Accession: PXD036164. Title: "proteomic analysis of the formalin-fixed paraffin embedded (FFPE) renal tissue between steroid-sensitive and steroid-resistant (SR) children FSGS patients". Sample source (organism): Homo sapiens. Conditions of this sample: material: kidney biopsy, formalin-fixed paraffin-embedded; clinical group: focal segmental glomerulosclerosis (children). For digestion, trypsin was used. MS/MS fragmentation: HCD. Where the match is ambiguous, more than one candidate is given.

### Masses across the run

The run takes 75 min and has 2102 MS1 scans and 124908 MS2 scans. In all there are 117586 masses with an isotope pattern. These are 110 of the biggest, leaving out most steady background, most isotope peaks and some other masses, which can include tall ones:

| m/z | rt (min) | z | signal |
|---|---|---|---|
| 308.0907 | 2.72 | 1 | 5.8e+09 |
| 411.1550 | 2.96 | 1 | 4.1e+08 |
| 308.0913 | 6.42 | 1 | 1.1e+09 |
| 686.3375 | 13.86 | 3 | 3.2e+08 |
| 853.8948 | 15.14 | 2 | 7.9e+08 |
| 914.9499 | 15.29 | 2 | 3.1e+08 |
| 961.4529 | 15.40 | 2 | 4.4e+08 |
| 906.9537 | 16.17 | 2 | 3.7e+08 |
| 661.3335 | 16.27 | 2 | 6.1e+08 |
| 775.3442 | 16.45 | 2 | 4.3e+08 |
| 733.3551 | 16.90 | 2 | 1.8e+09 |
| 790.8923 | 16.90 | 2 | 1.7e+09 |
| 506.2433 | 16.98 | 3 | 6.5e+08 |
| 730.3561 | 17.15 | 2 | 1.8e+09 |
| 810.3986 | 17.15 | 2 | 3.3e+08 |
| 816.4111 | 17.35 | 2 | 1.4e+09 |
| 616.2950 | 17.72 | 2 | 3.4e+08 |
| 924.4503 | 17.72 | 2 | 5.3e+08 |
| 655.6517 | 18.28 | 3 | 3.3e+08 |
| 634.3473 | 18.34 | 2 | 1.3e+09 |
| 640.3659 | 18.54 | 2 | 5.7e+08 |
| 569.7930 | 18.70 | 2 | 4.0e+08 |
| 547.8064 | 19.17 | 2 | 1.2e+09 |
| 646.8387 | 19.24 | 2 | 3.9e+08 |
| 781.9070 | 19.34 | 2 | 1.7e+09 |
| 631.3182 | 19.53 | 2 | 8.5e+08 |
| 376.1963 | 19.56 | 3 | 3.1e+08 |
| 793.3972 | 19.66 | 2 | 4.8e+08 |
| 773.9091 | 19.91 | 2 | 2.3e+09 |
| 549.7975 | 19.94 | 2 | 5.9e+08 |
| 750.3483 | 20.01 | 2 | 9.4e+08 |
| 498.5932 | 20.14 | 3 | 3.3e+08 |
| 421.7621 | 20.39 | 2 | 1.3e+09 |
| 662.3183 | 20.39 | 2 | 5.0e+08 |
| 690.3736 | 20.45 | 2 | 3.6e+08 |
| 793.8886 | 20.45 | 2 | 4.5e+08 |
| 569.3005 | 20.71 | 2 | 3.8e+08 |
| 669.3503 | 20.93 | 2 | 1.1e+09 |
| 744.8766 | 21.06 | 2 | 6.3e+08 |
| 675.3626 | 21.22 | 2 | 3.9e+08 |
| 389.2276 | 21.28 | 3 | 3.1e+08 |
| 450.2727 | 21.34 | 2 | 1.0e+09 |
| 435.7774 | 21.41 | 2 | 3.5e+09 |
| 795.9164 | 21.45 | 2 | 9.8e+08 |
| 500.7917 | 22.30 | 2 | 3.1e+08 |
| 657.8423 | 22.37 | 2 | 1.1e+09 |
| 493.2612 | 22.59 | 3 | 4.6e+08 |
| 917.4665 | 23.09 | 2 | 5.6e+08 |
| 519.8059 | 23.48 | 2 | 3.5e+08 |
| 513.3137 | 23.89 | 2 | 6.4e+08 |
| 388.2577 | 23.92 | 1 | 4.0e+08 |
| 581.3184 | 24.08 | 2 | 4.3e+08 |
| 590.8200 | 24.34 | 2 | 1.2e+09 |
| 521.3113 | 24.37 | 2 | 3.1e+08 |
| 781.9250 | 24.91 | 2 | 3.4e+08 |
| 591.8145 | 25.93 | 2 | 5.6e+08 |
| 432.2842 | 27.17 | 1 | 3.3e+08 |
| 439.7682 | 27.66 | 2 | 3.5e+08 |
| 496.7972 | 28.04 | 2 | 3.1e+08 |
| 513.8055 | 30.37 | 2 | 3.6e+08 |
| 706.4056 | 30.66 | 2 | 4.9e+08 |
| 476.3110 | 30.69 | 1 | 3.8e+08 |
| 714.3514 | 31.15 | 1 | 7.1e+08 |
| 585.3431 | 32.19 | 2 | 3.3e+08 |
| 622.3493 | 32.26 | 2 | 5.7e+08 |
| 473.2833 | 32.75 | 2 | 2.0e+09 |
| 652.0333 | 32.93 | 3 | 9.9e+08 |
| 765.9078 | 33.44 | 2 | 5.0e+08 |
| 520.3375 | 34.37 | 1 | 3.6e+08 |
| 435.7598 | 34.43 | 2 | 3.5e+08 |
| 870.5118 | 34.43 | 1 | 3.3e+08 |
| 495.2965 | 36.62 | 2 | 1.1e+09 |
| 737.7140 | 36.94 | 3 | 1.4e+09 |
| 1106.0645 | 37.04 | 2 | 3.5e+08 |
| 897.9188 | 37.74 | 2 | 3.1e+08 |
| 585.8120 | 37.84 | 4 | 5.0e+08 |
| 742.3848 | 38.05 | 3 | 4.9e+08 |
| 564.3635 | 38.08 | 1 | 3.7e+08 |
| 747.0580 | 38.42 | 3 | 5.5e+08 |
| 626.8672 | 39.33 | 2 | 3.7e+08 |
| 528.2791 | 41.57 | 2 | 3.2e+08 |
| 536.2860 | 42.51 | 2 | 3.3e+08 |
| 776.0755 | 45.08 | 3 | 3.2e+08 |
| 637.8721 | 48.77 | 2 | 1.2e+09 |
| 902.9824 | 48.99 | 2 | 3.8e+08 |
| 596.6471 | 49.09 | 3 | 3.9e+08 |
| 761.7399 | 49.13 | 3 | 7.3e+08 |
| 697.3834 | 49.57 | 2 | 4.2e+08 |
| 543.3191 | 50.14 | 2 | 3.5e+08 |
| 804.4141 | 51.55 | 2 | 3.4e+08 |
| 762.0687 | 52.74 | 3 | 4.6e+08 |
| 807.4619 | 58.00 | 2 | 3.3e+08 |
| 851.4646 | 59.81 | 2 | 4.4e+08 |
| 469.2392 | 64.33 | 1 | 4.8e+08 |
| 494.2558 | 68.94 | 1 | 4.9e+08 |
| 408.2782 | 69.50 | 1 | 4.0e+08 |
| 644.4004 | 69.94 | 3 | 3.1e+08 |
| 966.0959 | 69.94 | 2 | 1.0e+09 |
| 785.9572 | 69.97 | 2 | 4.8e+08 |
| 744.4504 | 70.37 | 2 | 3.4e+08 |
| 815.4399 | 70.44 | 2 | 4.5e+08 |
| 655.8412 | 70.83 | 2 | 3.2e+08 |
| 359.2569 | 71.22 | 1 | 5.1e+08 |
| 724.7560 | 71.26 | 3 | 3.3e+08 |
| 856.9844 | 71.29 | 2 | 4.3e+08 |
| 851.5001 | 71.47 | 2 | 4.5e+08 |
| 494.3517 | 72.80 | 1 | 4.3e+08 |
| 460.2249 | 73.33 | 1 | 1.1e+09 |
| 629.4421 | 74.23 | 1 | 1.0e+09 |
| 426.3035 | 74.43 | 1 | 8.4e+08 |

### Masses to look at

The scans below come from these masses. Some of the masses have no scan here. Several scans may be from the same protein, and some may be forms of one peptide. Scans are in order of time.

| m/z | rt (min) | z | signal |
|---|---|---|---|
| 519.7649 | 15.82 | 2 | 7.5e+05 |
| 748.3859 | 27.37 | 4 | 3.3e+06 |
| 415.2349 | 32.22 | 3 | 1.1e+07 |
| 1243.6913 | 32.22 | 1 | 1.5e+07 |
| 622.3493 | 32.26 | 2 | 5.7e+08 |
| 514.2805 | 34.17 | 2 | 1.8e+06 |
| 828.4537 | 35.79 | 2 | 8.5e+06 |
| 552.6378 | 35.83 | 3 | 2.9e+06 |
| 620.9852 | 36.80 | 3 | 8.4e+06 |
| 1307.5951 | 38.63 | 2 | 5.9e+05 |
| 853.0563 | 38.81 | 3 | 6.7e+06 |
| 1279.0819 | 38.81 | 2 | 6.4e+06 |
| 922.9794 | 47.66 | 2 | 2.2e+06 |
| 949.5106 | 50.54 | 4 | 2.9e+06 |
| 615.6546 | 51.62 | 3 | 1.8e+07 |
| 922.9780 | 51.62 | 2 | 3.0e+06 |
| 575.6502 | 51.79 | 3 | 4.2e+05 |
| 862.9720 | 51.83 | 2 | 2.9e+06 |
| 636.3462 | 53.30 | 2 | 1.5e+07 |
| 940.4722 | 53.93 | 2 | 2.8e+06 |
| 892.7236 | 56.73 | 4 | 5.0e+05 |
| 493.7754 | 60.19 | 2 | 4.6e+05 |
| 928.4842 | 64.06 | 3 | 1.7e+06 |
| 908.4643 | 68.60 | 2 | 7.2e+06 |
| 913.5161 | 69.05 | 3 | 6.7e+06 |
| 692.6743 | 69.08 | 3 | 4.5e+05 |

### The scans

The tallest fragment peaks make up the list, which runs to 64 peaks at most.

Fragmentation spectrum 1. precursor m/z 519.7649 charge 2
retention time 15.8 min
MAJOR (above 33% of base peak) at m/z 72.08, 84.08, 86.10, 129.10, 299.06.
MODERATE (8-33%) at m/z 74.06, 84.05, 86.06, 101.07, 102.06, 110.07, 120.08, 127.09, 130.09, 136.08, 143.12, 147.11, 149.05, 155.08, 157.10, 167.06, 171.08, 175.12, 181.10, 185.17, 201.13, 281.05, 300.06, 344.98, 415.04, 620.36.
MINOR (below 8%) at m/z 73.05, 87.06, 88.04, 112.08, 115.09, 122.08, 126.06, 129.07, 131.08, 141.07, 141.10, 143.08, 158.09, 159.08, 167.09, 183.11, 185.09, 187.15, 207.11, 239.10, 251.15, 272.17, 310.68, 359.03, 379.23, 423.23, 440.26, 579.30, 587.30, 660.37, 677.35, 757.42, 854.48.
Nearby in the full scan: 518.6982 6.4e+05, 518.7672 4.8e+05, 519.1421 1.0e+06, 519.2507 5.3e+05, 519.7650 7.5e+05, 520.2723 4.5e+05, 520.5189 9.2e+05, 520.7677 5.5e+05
Candidate sequences:
- QPADLAMHR (45%)
Interpreted peaks: 84.05 immonium Q-NH3 | 86.10 immonium L/I | 88.04 immonium D | 101.07 a_1 | 110.07 immonium H | 158.09 y_1-NH3 | 175.12 y_1

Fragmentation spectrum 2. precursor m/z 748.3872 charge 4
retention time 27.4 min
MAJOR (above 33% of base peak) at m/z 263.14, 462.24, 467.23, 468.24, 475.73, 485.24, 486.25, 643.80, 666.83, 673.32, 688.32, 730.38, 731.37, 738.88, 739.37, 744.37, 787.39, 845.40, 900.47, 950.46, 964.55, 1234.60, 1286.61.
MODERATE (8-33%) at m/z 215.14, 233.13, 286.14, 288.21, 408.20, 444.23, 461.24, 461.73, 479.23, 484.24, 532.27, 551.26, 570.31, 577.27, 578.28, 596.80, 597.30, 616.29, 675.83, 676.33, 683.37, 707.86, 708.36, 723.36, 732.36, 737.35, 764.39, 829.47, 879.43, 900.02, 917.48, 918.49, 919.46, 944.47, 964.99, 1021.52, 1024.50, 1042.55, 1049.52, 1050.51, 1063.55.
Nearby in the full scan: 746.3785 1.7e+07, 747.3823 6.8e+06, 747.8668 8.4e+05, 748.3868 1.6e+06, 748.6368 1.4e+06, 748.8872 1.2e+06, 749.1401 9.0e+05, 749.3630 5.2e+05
Candidate sequences:
- ALNDHHVYLEGTLLKPNMVTAGHAC[Carbamidomethyl]TK (99%)
Interpreted peaks: 263.14 b_7+++ | 408.20 y_3 | 475.73 b_8++ | 479.23 y_4 | 532.27 b_9++ | 551.26 b_5 | 596.80 b_10++ | 597.30 b_10++ isotope | 616.29 y_5 | 643.80 y_12++ | 666.83 b_12-H2O++ | 673.32 y_6 | 675.83 b_12++ | 676.33 b_12++ isotope | 688.32 b_6 | 707.86 y_13++ | 708.36 y_13++ isotope | 723.36 b_13-H2O++ | 732.36 b_13++ | 764.39 y_14++ | 787.39 b_7 | 845.40 y_8 | 944.47 y_9 | 950.46 b_8 | 1063.55 b_9 | 1286.61 y_12

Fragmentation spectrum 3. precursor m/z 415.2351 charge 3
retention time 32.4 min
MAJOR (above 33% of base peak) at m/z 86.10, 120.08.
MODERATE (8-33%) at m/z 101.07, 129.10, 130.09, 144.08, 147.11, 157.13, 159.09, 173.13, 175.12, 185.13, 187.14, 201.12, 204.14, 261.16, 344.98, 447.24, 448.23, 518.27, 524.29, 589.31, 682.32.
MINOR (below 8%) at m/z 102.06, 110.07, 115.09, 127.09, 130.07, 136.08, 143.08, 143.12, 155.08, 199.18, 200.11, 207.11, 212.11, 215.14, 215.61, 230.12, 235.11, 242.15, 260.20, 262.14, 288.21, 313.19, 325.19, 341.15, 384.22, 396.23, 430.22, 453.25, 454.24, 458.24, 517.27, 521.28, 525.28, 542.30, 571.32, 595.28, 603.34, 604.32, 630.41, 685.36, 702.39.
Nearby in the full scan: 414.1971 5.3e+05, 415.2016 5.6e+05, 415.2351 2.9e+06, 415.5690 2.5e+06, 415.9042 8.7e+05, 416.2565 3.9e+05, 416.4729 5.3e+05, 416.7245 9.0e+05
Candidate sequences:
- ALQASALAAWGGK (99%)
Interpreted peaks: 86.10 immonium L/I | 101.07 immonium Q | 115.09 internal-AA-CO | 129.10 y_1-H2O | 130.09 y_1-NH3 | 143.08 internal-AA | 147.11 y_1 | 157.13 a_2 | 159.09 immonium W | 185.13 b_2 | 200.11 internal-QA | 204.14 y_2 | 215.61 y_4-NH3++ | 242.15 internal-LQ | 261.16 y_3 | 313.19 b_3 | 384.22 b_4 | 447.24 y_4 | 453.25 b_5-H2O | 518.27 y_5 | 521.28 y_11-H2O++ | 524.29 b_6-H2O | 525.28 b_6-NH3 | 542.30 b_6 | 589.31 y_6 | 685.36 y_7-NH3 | 702.39 y_7

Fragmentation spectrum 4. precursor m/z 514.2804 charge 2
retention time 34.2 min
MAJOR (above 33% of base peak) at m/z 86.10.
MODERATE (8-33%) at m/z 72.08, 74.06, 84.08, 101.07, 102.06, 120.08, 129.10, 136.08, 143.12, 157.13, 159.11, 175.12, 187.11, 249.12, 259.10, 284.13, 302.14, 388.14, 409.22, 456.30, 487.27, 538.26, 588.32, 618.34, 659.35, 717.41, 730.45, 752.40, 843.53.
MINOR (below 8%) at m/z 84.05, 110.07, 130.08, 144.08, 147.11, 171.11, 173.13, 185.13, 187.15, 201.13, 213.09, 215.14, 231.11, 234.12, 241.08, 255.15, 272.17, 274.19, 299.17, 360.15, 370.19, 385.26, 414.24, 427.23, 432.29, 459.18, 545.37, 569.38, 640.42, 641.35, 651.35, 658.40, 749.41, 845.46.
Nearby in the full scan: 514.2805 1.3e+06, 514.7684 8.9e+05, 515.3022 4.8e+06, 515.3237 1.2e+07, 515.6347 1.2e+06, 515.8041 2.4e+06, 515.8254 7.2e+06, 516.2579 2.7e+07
Candidate sequences:
- [Formyl]-TEEALALPR (70%)
Interpreted peaks: 74.06 immonium T | 84.05 immonium E-H2O | 86.10 immonium L/I | 102.06 a_1 | 175.12 y_1 | 241.08 b_2-H2O | 255.15 y_2-NH3 | 259.10 b_2 | 272.17 y_2 | 388.14 b_3 | 456.30 y_4 | 459.18 b_4 | 569.38 y_5 | 640.42 y_6

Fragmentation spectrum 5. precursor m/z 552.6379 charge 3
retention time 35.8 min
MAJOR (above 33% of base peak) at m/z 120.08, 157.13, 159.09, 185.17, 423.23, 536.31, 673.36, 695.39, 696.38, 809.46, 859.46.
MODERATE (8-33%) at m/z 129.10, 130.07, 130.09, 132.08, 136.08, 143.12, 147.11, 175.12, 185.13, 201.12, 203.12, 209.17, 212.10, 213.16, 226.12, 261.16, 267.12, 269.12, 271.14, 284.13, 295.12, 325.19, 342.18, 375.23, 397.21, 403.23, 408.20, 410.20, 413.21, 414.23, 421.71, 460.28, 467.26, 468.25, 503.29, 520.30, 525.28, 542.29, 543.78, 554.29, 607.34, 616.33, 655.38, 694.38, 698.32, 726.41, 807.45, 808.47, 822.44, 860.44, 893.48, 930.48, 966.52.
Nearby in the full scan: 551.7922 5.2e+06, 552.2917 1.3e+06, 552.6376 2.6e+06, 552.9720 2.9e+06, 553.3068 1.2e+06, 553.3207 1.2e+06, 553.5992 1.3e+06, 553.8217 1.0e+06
Relative to scan 3, this peptide measures about 412.21 Da heavier. Recurring here: scan 3's b_2, b_6 and y_1. Shifted by that mass: that scan's y_2 to 616.33 (y_6 here), y_3 to 673.36 (y_7 here), y_4 to 859.46 (y_8 here), y_5 to 930.48 (y_9 here).
Candidate sequences:
- ALQASALAAWGGK[Formyl]AANK (90%)
Interpreted peaks: 129.10 y_1-H2O | 130.09 y_1-NH3 | 147.11 y_1 | 157.13 a_2 | 159.09 immonium W | 185.13 b_2 | 261.16 y_2 | 271.14 internal-GGK[Formyl] | 342.18 internal-GGK[Formyl]A | 403.23 y_4 | 421.71 y_8-NH3++ | 542.29 b_6 | 616.33 y_6 | 655.38 b_7 | 673.36 y_7 | 726.41 b_8 | 859.46 y_8 | 930.48 y_9 | 966.52 b_10-NH3

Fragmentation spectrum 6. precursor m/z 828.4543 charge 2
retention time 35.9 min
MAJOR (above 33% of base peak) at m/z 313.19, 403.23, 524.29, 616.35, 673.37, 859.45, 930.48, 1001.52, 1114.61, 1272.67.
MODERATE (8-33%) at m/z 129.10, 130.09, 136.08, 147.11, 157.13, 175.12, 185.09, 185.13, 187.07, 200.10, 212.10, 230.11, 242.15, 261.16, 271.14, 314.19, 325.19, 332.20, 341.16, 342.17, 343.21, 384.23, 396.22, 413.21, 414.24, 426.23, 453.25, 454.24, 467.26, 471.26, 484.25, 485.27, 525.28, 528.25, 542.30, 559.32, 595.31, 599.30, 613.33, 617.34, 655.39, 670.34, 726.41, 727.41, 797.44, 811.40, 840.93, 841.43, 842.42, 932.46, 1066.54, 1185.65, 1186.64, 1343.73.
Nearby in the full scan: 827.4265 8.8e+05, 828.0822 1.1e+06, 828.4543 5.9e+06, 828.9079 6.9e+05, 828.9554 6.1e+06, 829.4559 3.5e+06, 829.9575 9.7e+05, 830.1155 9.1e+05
Same neutral mass as scan 5, at another charge and at about the same time. Shared peaks include that scan's b_8, y_1, y_2, y_4, y_6, y_7, y_8 and y_9.
Candidate sequences:
- ALQASALAAWGGK[Formyl]AANK (90%)
Interpreted peaks: 129.10 y_1-H2O | 130.09 y_1-NH3 | 147.11 y_1 | 157.13 a_2 | 185.13 b_2 | 200.10 internal-QA | 212.10 internal-ASA-H2O | 230.11 internal-ASA | 242.15 internal-LQ | 261.16 y_2 | 271.14 internal-GGK[Formyl] | 313.19 b_3 | 314.19 y_3-H2O | 332.20 y_3 | 384.23 b_4 | 403.23 y_4 | 413.21 internal-K[Formyl]AAN | 453.25 b_5-H2O | 454.24 b_5-NH3 | 471.26 b_5 | 524.29 b_6-H2O | 525.28 b_6-NH3 | 542.30 b_6 | 559.32 y_5 | 616.35 y_6 | 655.39 b_7 | 673.37 y_7 | 726.41 b_8 | 842.42 y_8-NH3 | 859.45 y_8 | 930.48 y_9 | 1001.52 y_10 | 1114.61 y_11 | 1185.65 y_12 | 1272.67 y_13 | 1343.73 y_14

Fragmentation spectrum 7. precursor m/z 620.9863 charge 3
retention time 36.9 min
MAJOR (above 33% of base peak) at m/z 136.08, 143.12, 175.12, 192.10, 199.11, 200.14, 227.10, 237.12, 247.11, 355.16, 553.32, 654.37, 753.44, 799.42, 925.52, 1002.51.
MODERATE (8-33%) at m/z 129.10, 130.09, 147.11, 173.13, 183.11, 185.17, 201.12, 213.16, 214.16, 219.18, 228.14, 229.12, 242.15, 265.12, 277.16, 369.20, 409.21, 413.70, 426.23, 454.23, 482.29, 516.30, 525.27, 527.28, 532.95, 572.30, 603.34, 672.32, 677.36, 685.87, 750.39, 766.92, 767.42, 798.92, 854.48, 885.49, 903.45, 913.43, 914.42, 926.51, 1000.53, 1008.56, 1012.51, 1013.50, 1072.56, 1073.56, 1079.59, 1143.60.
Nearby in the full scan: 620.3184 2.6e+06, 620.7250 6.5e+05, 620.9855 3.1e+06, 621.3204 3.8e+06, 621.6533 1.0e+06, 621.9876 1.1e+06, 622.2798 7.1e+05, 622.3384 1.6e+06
Candidate sequences:
- YTPEQVAM[Oxidation]ATVTALH[Carbamidomethyl]R (90%)
Interpreted peaks: 136.08 immonium Y | 175.12 y_1 | 237.12 a_2 | 247.11 b_2-H2O | 265.12 b_2 | 277.16 y_4++ | 355.16 internal-PEQ | 369.20 y_2 | 454.23 internal-PEQV | 482.29 y_3 | 525.27 internal-PEQVA | 532.95 y_14+++ | 553.32 y_4 | 572.30 y_10++ | 654.37 y_5 | 677.36 y_12-NH3++ | 685.87 y_12++ | 750.39 y_13++ | 753.44 y_6 | 766.92 y_14-CH4SO++ | 767.42 y_14-CH4SO++ isotope | 798.92 y_14++ | 799.42 y_14++ isotope | 854.48 y_7 | 925.52 y_8 | 1008.56 y_9-CH4SO | 1072.56 y_9 | 1143.60 y_10

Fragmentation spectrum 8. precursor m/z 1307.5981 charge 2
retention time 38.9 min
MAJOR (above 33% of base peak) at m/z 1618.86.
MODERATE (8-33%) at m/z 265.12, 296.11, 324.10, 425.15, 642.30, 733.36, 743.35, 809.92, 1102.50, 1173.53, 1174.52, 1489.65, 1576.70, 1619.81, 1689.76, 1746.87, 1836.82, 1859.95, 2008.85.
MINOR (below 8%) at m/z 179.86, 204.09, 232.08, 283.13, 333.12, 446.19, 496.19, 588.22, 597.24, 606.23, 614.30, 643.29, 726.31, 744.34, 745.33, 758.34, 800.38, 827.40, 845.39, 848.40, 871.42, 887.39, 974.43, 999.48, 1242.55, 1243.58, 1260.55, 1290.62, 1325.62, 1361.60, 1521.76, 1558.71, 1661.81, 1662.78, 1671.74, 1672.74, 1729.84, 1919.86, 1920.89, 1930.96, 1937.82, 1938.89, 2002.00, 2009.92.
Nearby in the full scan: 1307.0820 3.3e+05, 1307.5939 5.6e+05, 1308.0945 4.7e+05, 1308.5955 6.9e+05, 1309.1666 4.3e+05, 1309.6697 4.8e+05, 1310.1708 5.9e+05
Candidate sequences:
- GQYVH[Carbamidomethyl]TGSSGAASTQSLFTAC[Carbamidomethyl]YTY (65%)
Interpreted peaks: 265.12 y_2-H2O | 283.13 y_2 | 333.12 internal-TAC[Carbamidomethyl] | 425.15 internal-C[Carbamidomethyl]YT | 446.19 y_3 | 588.22 y_4-H2O | 606.23 y_4 | 614.30 a_5 | 642.30 b_5 | 726.31 b_6-NH3 | 743.35 b_6 | 745.33 b_15++ | 800.38 b_7 | 845.39 b_17++ | 887.39 b_8 | 974.43 b_9 | 1102.50 b_11 | 1173.53 b_12 | 1242.55 b_13-H2O | 1260.55 b_13 | 1361.60 b_14 | 1489.65 b_15 | 1558.71 b_16-H2O | 1576.70 b_16 | 1671.74 b_17-H2O | 1672.74 b_17-NH3 | 1689.76 b_17 | 1836.82 b_18 | 1919.86 b_19-H2O | 1920.89 b_19-NH3

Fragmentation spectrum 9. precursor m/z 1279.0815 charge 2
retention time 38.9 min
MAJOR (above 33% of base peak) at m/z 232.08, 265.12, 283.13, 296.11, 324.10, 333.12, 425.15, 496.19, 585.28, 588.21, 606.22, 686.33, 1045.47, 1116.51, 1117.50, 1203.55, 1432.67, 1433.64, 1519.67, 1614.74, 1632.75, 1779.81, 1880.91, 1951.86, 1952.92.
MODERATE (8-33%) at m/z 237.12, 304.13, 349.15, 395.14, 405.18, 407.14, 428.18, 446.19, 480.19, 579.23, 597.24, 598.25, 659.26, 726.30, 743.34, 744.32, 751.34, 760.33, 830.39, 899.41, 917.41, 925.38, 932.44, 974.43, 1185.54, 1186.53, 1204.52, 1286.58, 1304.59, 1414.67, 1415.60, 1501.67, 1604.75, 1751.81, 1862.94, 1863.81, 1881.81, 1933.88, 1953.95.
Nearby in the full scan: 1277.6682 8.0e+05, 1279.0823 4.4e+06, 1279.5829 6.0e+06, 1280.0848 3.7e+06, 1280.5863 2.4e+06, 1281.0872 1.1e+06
Candidate sequences:
- GQYVHTGSSGAASTQSLFTAC[Carbamidomethyl]YTY (99%)
Interpreted peaks: 232.08 internal-AC[Carbamidomethyl] | 265.12 y_2-H2O | 283.13 y_2 | 296.11 internal-C[Carbamidomethyl]Y-CO | 324.10 internal-C[Carbamidomethyl]Y | 333.12 internal-TAC[Carbamidomethyl] | 349.15 b_3 | 395.14 internal-AC[Carbamidomethyl]Y | 407.14 internal-C[Carbamidomethyl]YT-H2O | 425.15 internal-C[Carbamidomethyl]YT | 428.18 y_3-H2O | 446.19 y_3 | 480.19 internal-FTAC[Carbamidomethyl] | 496.19 internal-TAC[Carbamidomethyl]Y | 585.28 b_5 | 588.21 y_4-H2O | 606.22 y_4 | 659.26 y_5-H2O | 686.33 b_6 | 743.34 b_7 | 751.34 b_16-H2O++ | 830.39 b_8 | 899.41 b_9-H2O | 917.41 b_9 | 925.38 y_7 | 932.44 b_19-NH3++ | 974.43 b_10 | 1045.47 b_11 | 1116.51 b_12 | 1185.54 b_13-H2O | 1186.53 y_22++ | 1203.55 b_13 | 1286.58 b_14-H2O | 1304.59 b_14 | 1415.60 b_15-NH3 | 1501.67 b_16-H2O | 1519.67 b_16 | 1614.74 b_17-H2O | 1632.75 b_17 | 1779.81 b_18 | 1880.91 b_19 | 1933.88 b_20-H2O

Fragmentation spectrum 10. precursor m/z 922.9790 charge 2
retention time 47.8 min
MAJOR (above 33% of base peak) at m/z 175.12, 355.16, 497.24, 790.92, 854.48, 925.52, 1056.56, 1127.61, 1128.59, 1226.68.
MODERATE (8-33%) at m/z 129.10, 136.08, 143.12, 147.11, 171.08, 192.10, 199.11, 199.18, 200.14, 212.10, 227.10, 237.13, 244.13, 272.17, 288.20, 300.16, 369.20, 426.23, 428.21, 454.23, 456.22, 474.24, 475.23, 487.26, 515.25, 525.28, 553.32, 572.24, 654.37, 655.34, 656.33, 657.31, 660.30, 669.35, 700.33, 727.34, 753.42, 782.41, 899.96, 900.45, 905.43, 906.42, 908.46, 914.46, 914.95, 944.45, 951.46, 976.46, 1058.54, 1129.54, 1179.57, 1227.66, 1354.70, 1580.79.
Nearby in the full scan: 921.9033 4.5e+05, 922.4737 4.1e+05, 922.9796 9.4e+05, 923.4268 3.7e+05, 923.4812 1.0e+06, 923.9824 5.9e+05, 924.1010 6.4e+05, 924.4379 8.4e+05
Against scan 7, this peptide measures about 15.99 Da lighter. Recurring here: that scan's y_1, y_2, y_4, y_5, y_7 and y_8. Shifted by that mass, divided by the ion's charge: scan 7's y_9 to 1056.56, y_10 to 1127.61, y_14++ to 790.92.
Candidate sequences:
- YTPEQVAMATVTALH[Carbamidomethyl]R (90%)
Interpreted peaks: 136.08 immonium Y | 175.12 y_1 | 237.13 a_2 | 355.16 internal-PEQ | 369.20 y_2 | 428.21 internal-EQVA | 454.23 internal-PEQV | 553.32 y_4 | 654.37 y_5 | 669.35 y_12-NH3++ | 700.33 b_6-H2O | 782.41 y_14-NH3++ | 790.92 y_14++ | 854.48 y_7 | 914.46 parent-NH3++ | 925.52 y_8 | 1056.56 y_9 | 1127.61 y_10 | 1226.68 y_11

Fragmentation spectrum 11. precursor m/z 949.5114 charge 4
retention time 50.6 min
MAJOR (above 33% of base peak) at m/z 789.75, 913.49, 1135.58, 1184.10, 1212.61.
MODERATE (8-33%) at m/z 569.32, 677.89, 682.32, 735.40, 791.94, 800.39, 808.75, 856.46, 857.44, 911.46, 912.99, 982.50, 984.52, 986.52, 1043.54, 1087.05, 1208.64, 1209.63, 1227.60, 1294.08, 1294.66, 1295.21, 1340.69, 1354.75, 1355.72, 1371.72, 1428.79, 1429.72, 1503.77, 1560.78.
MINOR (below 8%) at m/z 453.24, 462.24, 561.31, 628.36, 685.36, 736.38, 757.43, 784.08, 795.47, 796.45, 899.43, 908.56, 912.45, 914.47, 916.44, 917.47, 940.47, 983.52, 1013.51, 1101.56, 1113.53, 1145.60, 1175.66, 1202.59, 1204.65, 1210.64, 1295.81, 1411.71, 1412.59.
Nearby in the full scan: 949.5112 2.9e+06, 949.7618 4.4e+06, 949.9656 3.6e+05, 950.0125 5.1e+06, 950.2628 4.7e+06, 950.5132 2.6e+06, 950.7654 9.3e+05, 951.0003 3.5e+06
Candidate sequences:
- LITKPQNLNDAYGPPSNFLEID[Methyl]VSNPQTVGVGR[Methyl]GR (20%)
- LITKPQNLNDAYGPPSNFLEIDVSNPQTVGVGR[Methyl]GR[Methyl] (10%)
Positional isomers that this scan does not fully resolve.
Interpreted peaks (best match): 453.24 internal-PQNL | 569.32 b_10++ | 735.40 y_14++ | 789.75 y_22+++ | 791.94 y_15++ | 795.47 b_7 | 808.75 y_23+++ | 856.46 y_16++ | 908.56 b_8 | 912.45 b_17++ | 912.99 y_17++ | 986.52 y_18++ | 1043.54 y_19++ | 1087.05 y_20++ | 1135.58 y_21++ | 1184.10 y_22++ | 1208.64 b_11 | 1212.61 y_23++ | 1371.72 b_12 | 1411.71 b_13-NH3

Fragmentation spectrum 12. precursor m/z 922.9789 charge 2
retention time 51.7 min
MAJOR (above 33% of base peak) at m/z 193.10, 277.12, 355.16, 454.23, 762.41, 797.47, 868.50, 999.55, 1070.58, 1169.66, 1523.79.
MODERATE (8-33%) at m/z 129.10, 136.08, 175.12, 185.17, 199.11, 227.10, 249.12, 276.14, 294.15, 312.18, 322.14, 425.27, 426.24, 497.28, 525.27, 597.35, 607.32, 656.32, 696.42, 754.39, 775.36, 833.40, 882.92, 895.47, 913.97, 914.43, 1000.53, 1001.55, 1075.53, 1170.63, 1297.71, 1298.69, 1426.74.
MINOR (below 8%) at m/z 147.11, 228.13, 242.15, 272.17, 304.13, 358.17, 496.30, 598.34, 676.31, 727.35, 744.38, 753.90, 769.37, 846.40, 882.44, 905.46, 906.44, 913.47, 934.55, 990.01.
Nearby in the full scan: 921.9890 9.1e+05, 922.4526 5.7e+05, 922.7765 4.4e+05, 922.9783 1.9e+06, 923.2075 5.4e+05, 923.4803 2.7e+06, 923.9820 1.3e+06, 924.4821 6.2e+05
Candidate sequences:
- [Carbamidomethyl]-YTPEQVAMATVTALHR (65%)
Interpreted peaks: 136.08 immonium Y | 175.12 y_1 | 193.10 a_1 | 199.11 internal-TP | 227.10 internal-PE | 228.13 internal-QV | 294.15 a_2 | 304.13 b_2-H2O | 312.18 y_2 | 322.14 b_2 | 355.16 internal-PEQ | 425.27 y_3 | 426.24 y_8-NH3++ | 454.23 internal-PEQV | 496.30 y_4 | 525.27 internal-PEQVA | 597.35 y_5 | 696.42 y_6 | 753.90 y_14-NH3++ | 762.41 y_14++ | 775.36 b_6 | 797.47 y_7 | 846.40 b_7 | 868.50 y_8 | 913.97 parent-H2O++ | 999.55 y_9 | 1070.58 y_10 | 1169.66 y_11 | 1297.71 y_12 | 1426.74 y_13 | 1523.79 y_14

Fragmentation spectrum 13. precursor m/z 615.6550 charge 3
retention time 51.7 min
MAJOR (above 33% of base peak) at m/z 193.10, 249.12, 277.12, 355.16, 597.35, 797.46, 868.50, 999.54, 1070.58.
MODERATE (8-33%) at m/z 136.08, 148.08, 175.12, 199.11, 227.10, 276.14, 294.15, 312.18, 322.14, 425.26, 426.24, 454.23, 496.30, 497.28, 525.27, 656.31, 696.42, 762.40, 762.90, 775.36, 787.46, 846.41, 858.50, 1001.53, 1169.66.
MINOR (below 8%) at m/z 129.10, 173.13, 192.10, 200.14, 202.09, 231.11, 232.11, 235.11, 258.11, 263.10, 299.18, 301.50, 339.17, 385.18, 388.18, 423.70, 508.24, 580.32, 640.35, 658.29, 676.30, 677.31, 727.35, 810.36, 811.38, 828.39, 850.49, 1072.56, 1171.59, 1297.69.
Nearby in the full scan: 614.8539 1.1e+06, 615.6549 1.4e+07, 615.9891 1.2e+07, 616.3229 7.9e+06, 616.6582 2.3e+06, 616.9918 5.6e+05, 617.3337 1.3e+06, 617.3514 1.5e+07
Candidate sequences:
- [Carbamidomethyl]-YTPEQVAMATVTALHR (65%)
Interpreted peaks: 136.08 immonium Y | 148.08 y_2-NH3++ | 175.12 y_1 | 193.10 a_1 | 199.11 internal-TP | 227.10 internal-PE | 258.11 internal-EQ | 294.15 a_2 | 299.18 y_5++ | 312.18 y_2 | 322.14 b_2 | 355.16 internal-PEQ | 425.26 y_3 | 426.24 y_8-NH3++ | 454.23 internal-PEQV | 496.30 y_4 | 525.27 internal-PEQVA | 580.32 y_5-NH3 | 597.35 y_5 | 640.35 y_12-H2O++ | 656.31 internal-PEQVAM | 658.29 b_5-H2O | 676.30 b_5 | 696.42 y_6 | 762.40 y_14++ | 762.90 y_14++ isotope | 775.36 b_6 | 797.46 y_7 | 828.39 b_7-H2O | 846.41 b_7 | 850.49 y_8-H2O | 868.50 y_8 | 999.54 y_9 | 1070.58 y_10 | 1169.66 y_11 | 1297.69 y_12

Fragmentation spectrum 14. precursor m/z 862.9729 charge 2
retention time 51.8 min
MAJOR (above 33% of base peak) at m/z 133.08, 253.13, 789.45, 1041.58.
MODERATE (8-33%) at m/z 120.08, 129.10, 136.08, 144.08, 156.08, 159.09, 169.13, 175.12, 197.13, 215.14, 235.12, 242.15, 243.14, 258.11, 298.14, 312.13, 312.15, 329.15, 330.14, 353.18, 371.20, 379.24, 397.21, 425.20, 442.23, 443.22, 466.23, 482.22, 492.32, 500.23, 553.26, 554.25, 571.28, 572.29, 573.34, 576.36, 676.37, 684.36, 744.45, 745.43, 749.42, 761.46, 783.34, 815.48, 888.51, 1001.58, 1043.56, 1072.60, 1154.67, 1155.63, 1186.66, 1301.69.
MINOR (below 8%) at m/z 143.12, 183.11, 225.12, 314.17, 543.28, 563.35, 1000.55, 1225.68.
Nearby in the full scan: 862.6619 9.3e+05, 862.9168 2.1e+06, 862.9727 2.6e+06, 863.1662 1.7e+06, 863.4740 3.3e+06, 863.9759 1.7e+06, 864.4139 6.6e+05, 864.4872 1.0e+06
Candidate sequences:
- ELQEALPEAPAPLLPH (99%)
Interpreted peaks: 156.08 y_1 | 215.14 a_2 | 225.12 b_2-H2O | 235.12 y_2-H2O | 243.14 b_2 | 253.13 y_2 | 298.14 internal-PEA | 314.17 internal-EAL | 329.15 internal-QEA | 353.18 b_3-H2O | 371.20 b_3 | 379.24 internal-PAPL | 442.23 internal-LQEA | 466.23 internal-PEAPA | 482.22 b_4-H2O | 492.32 internal-PAPLL | 500.23 b_4 | 543.28 a_5 | 553.26 b_5-H2O | 554.25 b_5-NH3 | 571.28 b_5 | 576.36 y_5 | 684.36 b_6 | 744.45 y_7 | 789.45 y_15-H2O++ | 815.48 y_8 | 1041.58 y_10 | 1154.67 y_11 | 1225.68 y_12

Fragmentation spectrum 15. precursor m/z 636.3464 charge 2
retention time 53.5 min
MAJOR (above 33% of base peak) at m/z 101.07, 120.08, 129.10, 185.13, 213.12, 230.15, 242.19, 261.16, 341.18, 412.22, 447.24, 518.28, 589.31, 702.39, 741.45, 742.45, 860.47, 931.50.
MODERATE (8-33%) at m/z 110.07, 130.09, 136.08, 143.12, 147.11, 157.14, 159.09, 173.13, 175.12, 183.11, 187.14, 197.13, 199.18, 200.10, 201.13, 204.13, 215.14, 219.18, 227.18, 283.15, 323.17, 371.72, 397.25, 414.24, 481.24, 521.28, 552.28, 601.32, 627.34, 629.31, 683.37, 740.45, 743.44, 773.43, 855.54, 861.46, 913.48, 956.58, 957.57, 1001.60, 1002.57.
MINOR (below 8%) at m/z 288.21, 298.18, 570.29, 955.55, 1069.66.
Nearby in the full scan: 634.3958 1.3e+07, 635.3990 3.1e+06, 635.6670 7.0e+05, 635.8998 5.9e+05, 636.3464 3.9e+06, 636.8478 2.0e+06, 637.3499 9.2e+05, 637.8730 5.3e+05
Against scan 3, this peptide measures about 27.99 Da heavier. Recurring here: scan 3's y_1, y_2, y_3, y_4, y_5, y_6 and y_7. Shifted by that mass: that scan's b_2 to 213.12, b_3 to 341.18, b_4 to 412.22, b_6 to 570.29.
Candidate sequences:
- [Formyl]-ALQASALAAWGGK (85%)
Interpreted peaks: 101.07 immonium Q | 129.10 y_1-H2O | 130.09 y_1-NH3 | 147.11 y_1 | 159.09 immonium W | 185.13 a_2 | 200.10 internal-QA | 204.13 y_2 | 213.12 b_2 | 261.16 y_3 | 323.17 b_3-H2O | 341.18 b_3 | 412.22 b_4 | 447.24 y_4 | 481.24 b_5-H2O | 518.28 y_5 | 521.28 y_11-H2O++ | 552.28 b_6-H2O | 570.29 b_6 | 589.31 y_6 | 627.34 parent-H2O++ | 683.37 b_7 | 702.39 y_7 | 773.43 y_8 | 860.47 y_9 | 913.48 y_10-H2O | 931.50 y_10

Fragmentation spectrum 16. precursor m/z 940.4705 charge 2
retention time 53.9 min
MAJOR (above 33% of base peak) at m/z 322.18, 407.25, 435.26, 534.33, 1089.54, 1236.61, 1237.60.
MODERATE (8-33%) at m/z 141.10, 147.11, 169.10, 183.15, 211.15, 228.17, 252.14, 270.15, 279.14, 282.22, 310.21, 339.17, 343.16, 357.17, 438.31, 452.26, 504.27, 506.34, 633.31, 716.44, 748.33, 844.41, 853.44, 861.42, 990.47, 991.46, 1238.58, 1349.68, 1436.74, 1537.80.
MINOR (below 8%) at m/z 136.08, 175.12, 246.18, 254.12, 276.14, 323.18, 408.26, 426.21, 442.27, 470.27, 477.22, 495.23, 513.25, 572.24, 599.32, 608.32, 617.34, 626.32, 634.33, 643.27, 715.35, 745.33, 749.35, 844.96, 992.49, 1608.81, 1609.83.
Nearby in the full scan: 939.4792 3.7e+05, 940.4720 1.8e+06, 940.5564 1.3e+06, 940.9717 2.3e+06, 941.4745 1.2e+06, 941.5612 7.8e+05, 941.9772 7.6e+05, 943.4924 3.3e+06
Candidate sequences:
- SSPATSLFVELDEEEVK (99%)
Interpreted peaks: 147.11 y_1 | 228.17 y_2-H2O | 246.18 y_2 | 252.14 internal-PAT-H2O | 254.12 b_3-H2O | 270.15 internal-PAT | 343.16 b_4 | 426.21 b_5-H2O | 470.27 internal-PATSL | 504.27 y_4 | 626.32 b_7-H2O | 633.31 y_5 | 748.33 y_6 | 844.41 y_7-NH3 | 853.44 y_15++ | 861.42 y_7 | 990.47 y_8 | 1089.54 y_9 | 1236.61 y_10 | 1349.68 y_11 | 1436.74 y_12 | 1537.80 y_13 | 1608.81 y_14

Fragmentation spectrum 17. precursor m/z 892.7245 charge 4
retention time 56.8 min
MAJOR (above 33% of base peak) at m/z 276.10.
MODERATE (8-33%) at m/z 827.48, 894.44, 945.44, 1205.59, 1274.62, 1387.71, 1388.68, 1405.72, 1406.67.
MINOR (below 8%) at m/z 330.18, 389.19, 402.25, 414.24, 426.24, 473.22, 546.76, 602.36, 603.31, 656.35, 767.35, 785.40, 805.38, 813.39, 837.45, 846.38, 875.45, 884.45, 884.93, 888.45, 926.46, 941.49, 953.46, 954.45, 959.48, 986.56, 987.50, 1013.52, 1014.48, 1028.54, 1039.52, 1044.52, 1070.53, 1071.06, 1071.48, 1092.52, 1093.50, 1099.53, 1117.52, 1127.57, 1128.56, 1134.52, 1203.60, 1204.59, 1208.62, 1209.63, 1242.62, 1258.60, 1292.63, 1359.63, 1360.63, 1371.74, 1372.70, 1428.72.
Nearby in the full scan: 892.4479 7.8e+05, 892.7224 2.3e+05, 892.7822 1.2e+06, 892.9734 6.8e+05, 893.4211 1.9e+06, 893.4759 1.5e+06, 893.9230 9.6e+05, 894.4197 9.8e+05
Candidate sequences:
- LITKPQNLNDAYGPPSNFLEIDVSNPQTVGVGR[Methyl] (35%)
Interpreted peaks: 402.25 y_4 | 414.24 y_8++ | 602.36 y_6 | 827.48 y_8 | 888.45 parent-NH3++++ | 1013.52 y_19-NH3++ | 1028.54 y_10 | 1371.74 b_12 | 1428.72 b_13

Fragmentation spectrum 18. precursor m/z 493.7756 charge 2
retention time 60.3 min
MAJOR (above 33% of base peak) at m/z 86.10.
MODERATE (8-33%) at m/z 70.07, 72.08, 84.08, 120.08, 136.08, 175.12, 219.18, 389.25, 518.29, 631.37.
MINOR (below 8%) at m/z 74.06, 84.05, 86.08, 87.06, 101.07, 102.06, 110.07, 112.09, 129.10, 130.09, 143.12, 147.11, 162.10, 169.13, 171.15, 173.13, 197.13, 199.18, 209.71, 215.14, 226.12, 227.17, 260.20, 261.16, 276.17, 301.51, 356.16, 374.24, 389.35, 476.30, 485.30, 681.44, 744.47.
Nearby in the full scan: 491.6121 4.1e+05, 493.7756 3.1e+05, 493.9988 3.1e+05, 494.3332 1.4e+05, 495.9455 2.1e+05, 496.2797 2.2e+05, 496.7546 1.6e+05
Candidate sequences:
- [Gln->pyro-Glu]-QMLLELTR (99%)
Interpreted peaks: 74.06 immonium T | 84.05 a_1 | 86.10 immonium L/I | 101.07 immonium Q | 175.12 y_1 | 199.18 internal-LL-CO | 227.17 internal-LL | 276.17 y_2 | 356.16 b_3 | 389.25 y_3 | 518.29 y_4 | 631.37 y_5 | 744.47 y_6

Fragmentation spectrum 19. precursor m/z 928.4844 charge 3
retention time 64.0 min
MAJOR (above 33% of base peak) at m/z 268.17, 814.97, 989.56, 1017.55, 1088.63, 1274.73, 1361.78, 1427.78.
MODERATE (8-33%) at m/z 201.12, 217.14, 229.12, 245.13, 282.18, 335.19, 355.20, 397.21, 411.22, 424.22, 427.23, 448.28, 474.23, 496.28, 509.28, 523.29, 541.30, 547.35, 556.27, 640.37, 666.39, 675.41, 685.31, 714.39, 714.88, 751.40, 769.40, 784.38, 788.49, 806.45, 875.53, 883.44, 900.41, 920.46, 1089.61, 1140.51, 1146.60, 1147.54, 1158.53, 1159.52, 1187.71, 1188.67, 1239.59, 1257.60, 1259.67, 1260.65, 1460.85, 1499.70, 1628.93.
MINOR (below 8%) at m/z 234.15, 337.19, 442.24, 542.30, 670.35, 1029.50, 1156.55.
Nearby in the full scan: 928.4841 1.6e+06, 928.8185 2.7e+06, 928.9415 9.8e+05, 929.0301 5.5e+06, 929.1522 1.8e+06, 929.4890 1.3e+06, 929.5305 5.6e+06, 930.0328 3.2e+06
Candidate sequences:
- AATTEPTEVEEVVPALEPTETLLSEK (60%)
Interpreted peaks: 268.17 internal-VPA | 282.18 internal-PAL | 337.19 y_6-NH3++ | 427.23 internal-PTEV | 474.23 b_5 | 509.28 y_9++ | 556.27 internal-PTEVE | 685.31 internal-PTEVEE | 714.39 y_13++ | 1017.55 y_9 | 1029.50 b_10 | 1140.51 b_11-H2O | 1146.60 y_10 | 1158.53 b_11 | 1239.59 b_12-H2O | 1257.60 b_12 | 1259.67 y_11 | 1427.78 y_13

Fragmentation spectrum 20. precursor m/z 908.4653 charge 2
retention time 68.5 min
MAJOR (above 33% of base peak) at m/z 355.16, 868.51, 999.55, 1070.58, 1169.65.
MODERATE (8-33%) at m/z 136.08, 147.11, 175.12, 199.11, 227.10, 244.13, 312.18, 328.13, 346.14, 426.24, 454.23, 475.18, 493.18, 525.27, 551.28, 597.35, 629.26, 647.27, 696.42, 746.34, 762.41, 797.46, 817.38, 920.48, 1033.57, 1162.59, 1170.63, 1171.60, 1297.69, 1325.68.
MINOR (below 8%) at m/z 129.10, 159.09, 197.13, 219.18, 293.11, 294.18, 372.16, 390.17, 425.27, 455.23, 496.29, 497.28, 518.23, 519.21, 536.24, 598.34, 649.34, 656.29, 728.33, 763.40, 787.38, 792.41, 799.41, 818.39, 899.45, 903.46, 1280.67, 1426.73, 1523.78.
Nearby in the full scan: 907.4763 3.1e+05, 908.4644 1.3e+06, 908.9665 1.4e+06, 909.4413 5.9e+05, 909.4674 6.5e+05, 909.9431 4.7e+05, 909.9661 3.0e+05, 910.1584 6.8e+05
Candidate sequences:
- [Formyl]-YTPEQVAMATVTALHR (85%)
Interpreted peaks: 136.08 immonium Y | 175.12 y_1 | 199.11 internal-TP | 227.10 internal-PE | 293.11 b_2 | 312.18 y_2 | 355.16 internal-PEQ | 372.16 b_3-H2O | 390.17 b_3 | 425.27 y_3 | 426.24 y_8-NH3++ | 454.23 internal-PEQV | 519.21 b_4 | 525.27 internal-PEQVA | 597.35 y_5 | 629.26 b_5-H2O | 647.27 b_5 | 696.42 y_6 | 728.33 b_6-H2O | 746.34 b_6 | 762.41 y_14++ | 797.46 y_7 | 817.38 b_7 | 868.51 y_8 | 899.45 parent-H2O++ | 999.55 y_9 | 1070.58 y_10 | 1169.65 y_11 | 1280.67 y_12-NH3

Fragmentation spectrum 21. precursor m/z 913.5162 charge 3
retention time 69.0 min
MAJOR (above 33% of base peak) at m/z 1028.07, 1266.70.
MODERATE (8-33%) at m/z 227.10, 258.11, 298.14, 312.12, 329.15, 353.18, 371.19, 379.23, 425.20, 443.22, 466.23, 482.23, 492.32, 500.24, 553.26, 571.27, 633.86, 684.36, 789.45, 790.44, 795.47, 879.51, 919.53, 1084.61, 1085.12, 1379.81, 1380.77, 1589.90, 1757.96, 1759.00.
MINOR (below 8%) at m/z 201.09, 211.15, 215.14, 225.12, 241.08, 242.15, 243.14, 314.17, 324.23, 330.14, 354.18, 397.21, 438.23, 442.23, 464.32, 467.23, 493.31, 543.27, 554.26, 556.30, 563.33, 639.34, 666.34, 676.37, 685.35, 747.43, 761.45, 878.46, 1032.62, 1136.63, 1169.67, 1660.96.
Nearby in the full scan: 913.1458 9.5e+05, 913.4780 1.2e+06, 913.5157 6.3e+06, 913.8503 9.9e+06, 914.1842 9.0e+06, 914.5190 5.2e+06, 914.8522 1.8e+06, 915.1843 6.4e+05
Relative to scan 14, this peptide measures about 1013.60 Da heavier. Shared peaks include scan 14's b_2, b_3, b_4, b_5 and b_6. Moved by the same mass: scan 14's y_1 to 1169.67 (y_11 here).
Candidate sequences:
- ELQEALPEAPAPLLPHITATSLLGTR (99%)
Interpreted peaks: 201.09 internal-EA | 211.15 internal-LP | 215.14 a_2 | 225.12 b_2-H2O | 227.10 internal-PE | 242.15 internal-LQ | 243.14 b_2 | 258.11 internal-QE | 298.14 internal-PEA | 314.17 internal-EAL | 324.23 internal-PLL | 329.15 internal-QEA | 353.18 b_3-H2O | 371.19 b_3 | 379.23 internal-PAPL | 442.23 internal-LQEA | 466.23 internal-PEAPA | 482.23 b_4-H2O | 492.32 internal-PAPLL | 500.24 b_4 | 553.26 b_5-H2O | 554.26 b_5-NH3 | 571.27 b_5 | 633.86 y_12++ | 666.34 b_6-H2O | 684.36 b_6 | 747.43 y_7 | 795.47 y_15++ | 879.51 y_17++ | 919.53 y_9 | 1028.07 y_20++ | 1032.62 y_10 | 1084.61 y_21++ | 1169.67 y_11 | 1266.70 y_12 | 1379.81 y_13 | 1660.96 y_16

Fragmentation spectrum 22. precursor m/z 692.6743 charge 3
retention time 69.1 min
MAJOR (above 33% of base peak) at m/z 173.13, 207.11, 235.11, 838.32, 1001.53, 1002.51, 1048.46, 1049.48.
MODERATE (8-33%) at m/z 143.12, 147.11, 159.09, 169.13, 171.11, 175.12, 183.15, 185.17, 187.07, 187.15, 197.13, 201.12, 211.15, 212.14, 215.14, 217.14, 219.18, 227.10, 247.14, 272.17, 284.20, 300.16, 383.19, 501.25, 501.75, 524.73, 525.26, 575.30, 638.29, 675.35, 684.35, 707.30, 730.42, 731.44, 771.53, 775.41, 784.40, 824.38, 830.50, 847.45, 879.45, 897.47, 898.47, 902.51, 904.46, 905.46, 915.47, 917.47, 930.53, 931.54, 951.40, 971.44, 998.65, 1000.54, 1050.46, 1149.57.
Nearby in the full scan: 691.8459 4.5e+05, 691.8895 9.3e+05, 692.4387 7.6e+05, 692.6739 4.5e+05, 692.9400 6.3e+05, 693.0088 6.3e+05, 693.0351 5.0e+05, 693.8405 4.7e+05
Candidate sequences:
- GEITLSQWIPLMEENC[Carbamidomethyl]R (90%)
Interpreted peaks: 159.09 immonium W | 175.12 y_1 | 187.07 b_2 | 300.16 b_3 | 383.19 b_4-H2O | 524.73 y_8++ | 838.32 y_6 | 915.47 b_8 | 951.40 y_7 | 1048.46 y_8

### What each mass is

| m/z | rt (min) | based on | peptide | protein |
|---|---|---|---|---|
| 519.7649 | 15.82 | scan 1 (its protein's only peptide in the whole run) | QPADLAMHR (only a guess) | ZNF668, if the peptide is right (rests on one peptide) |
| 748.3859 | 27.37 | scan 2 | ALNDHHVYLEGTLLKPNMVTAGHAC[Carbamidomethyl]TK | ALDOB |
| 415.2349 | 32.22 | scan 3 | ALQASALAAWGGK | ALDOB |
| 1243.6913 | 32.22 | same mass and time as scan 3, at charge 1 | ALQASALAAWGGK | ALDOB |
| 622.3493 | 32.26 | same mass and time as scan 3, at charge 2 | ALQASALAAWGGK | ALDOB |
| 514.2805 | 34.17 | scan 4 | [Formyl]-TEEALALPR (uncertain) | EPHX2, if the peptide is right |
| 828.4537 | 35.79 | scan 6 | ALQASALAAWGGK[Formyl]AANK | ALDOB |
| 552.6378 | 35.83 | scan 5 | ALQASALAAWGGK[Formyl]AANK | ALDOB |
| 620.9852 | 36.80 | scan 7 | YTPEQVAM[Oxidation]ATVTALH[Carbamidomethyl]R | ALDOB |
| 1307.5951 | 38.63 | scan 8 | GQYVH[Carbamidomethyl]TGSSGAASTQSLFTAC[Carbamidomethyl]YTY (uncertain) | ALDOB, if the peptide is right |
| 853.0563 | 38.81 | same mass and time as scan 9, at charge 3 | GQYVHTGSSGAASTQSLFTAC[Carbamidomethyl]YTY | ALDOB |
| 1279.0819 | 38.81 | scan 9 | GQYVHTGSSGAASTQSLFTAC[Carbamidomethyl]YTY | ALDOB |
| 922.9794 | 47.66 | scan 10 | YTPEQVAMATVTALH[Carbamidomethyl]R | ALDOB |
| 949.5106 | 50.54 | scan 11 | LITKPQNLNDAYGPPSNFLEID[Methyl]VSNPQTVGVGR[Methyl]GR (only a guess) | SNX3, if the peptide is right |
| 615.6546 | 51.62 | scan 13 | [Carbamidomethyl]-YTPEQVAMATVTALHR (uncertain) | ALDOB, if the peptide is right |
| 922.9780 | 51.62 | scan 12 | [Carbamidomethyl]-YTPEQVAMATVTALHR (uncertain) | ALDOB, if the peptide is right |
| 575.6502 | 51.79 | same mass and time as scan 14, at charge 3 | ELQEALPEAPAPLLPH | BCL2L13 |
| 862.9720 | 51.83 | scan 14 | ELQEALPEAPAPLLPH | BCL2L13 |
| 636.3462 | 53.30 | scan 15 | [Formyl]-ALQASALAAWGGK | ALDOB |
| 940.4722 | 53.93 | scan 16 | SSPATSLFVELDEEEVK | BCL2L13 |
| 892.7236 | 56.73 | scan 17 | LITKPQNLNDAYGPPSNFLEIDVSNPQTVGVGR[Methyl] (only a guess) | SNX3, if the peptide is right |
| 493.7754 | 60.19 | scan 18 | [Gln->pyro-Glu]-QMLLELTR | BCL2L13 |
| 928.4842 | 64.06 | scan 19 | AATTEPTEVEEVVPALEPTETLLSEK (uncertain) | BCL2L13, if the peptide is right |
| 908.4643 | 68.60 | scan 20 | [Formyl]-YTPEQVAMATVTALHR | ALDOB |
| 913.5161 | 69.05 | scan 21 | ELQEALPEAPAPLLPHITATSLLGTR | BCL2L13 |
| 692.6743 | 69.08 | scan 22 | GEITLSQWIPLMEENC[Carbamidomethyl]R | EPHX2 |

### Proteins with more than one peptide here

- Scans 2, 3, 5, 6, 7, 9, 10, 15 and 20: 5 peptides of Fructose-bisphosphate aldolase B (ALDOB, P05062). These scans cover residues 216-242, 244-259, 305-321 and 341-364 of its 364 residues. Scans 8, 12 and 13 may belong here too.
- Scans 14, 16, 18 and 21: 4 peptides of Bcl-2-like protein 13 (BCL2L13, Q9BXK5). These scans cover residues 162-169, 333-358 and 370-386 of its 485 residues. Scan 19 may belong here too.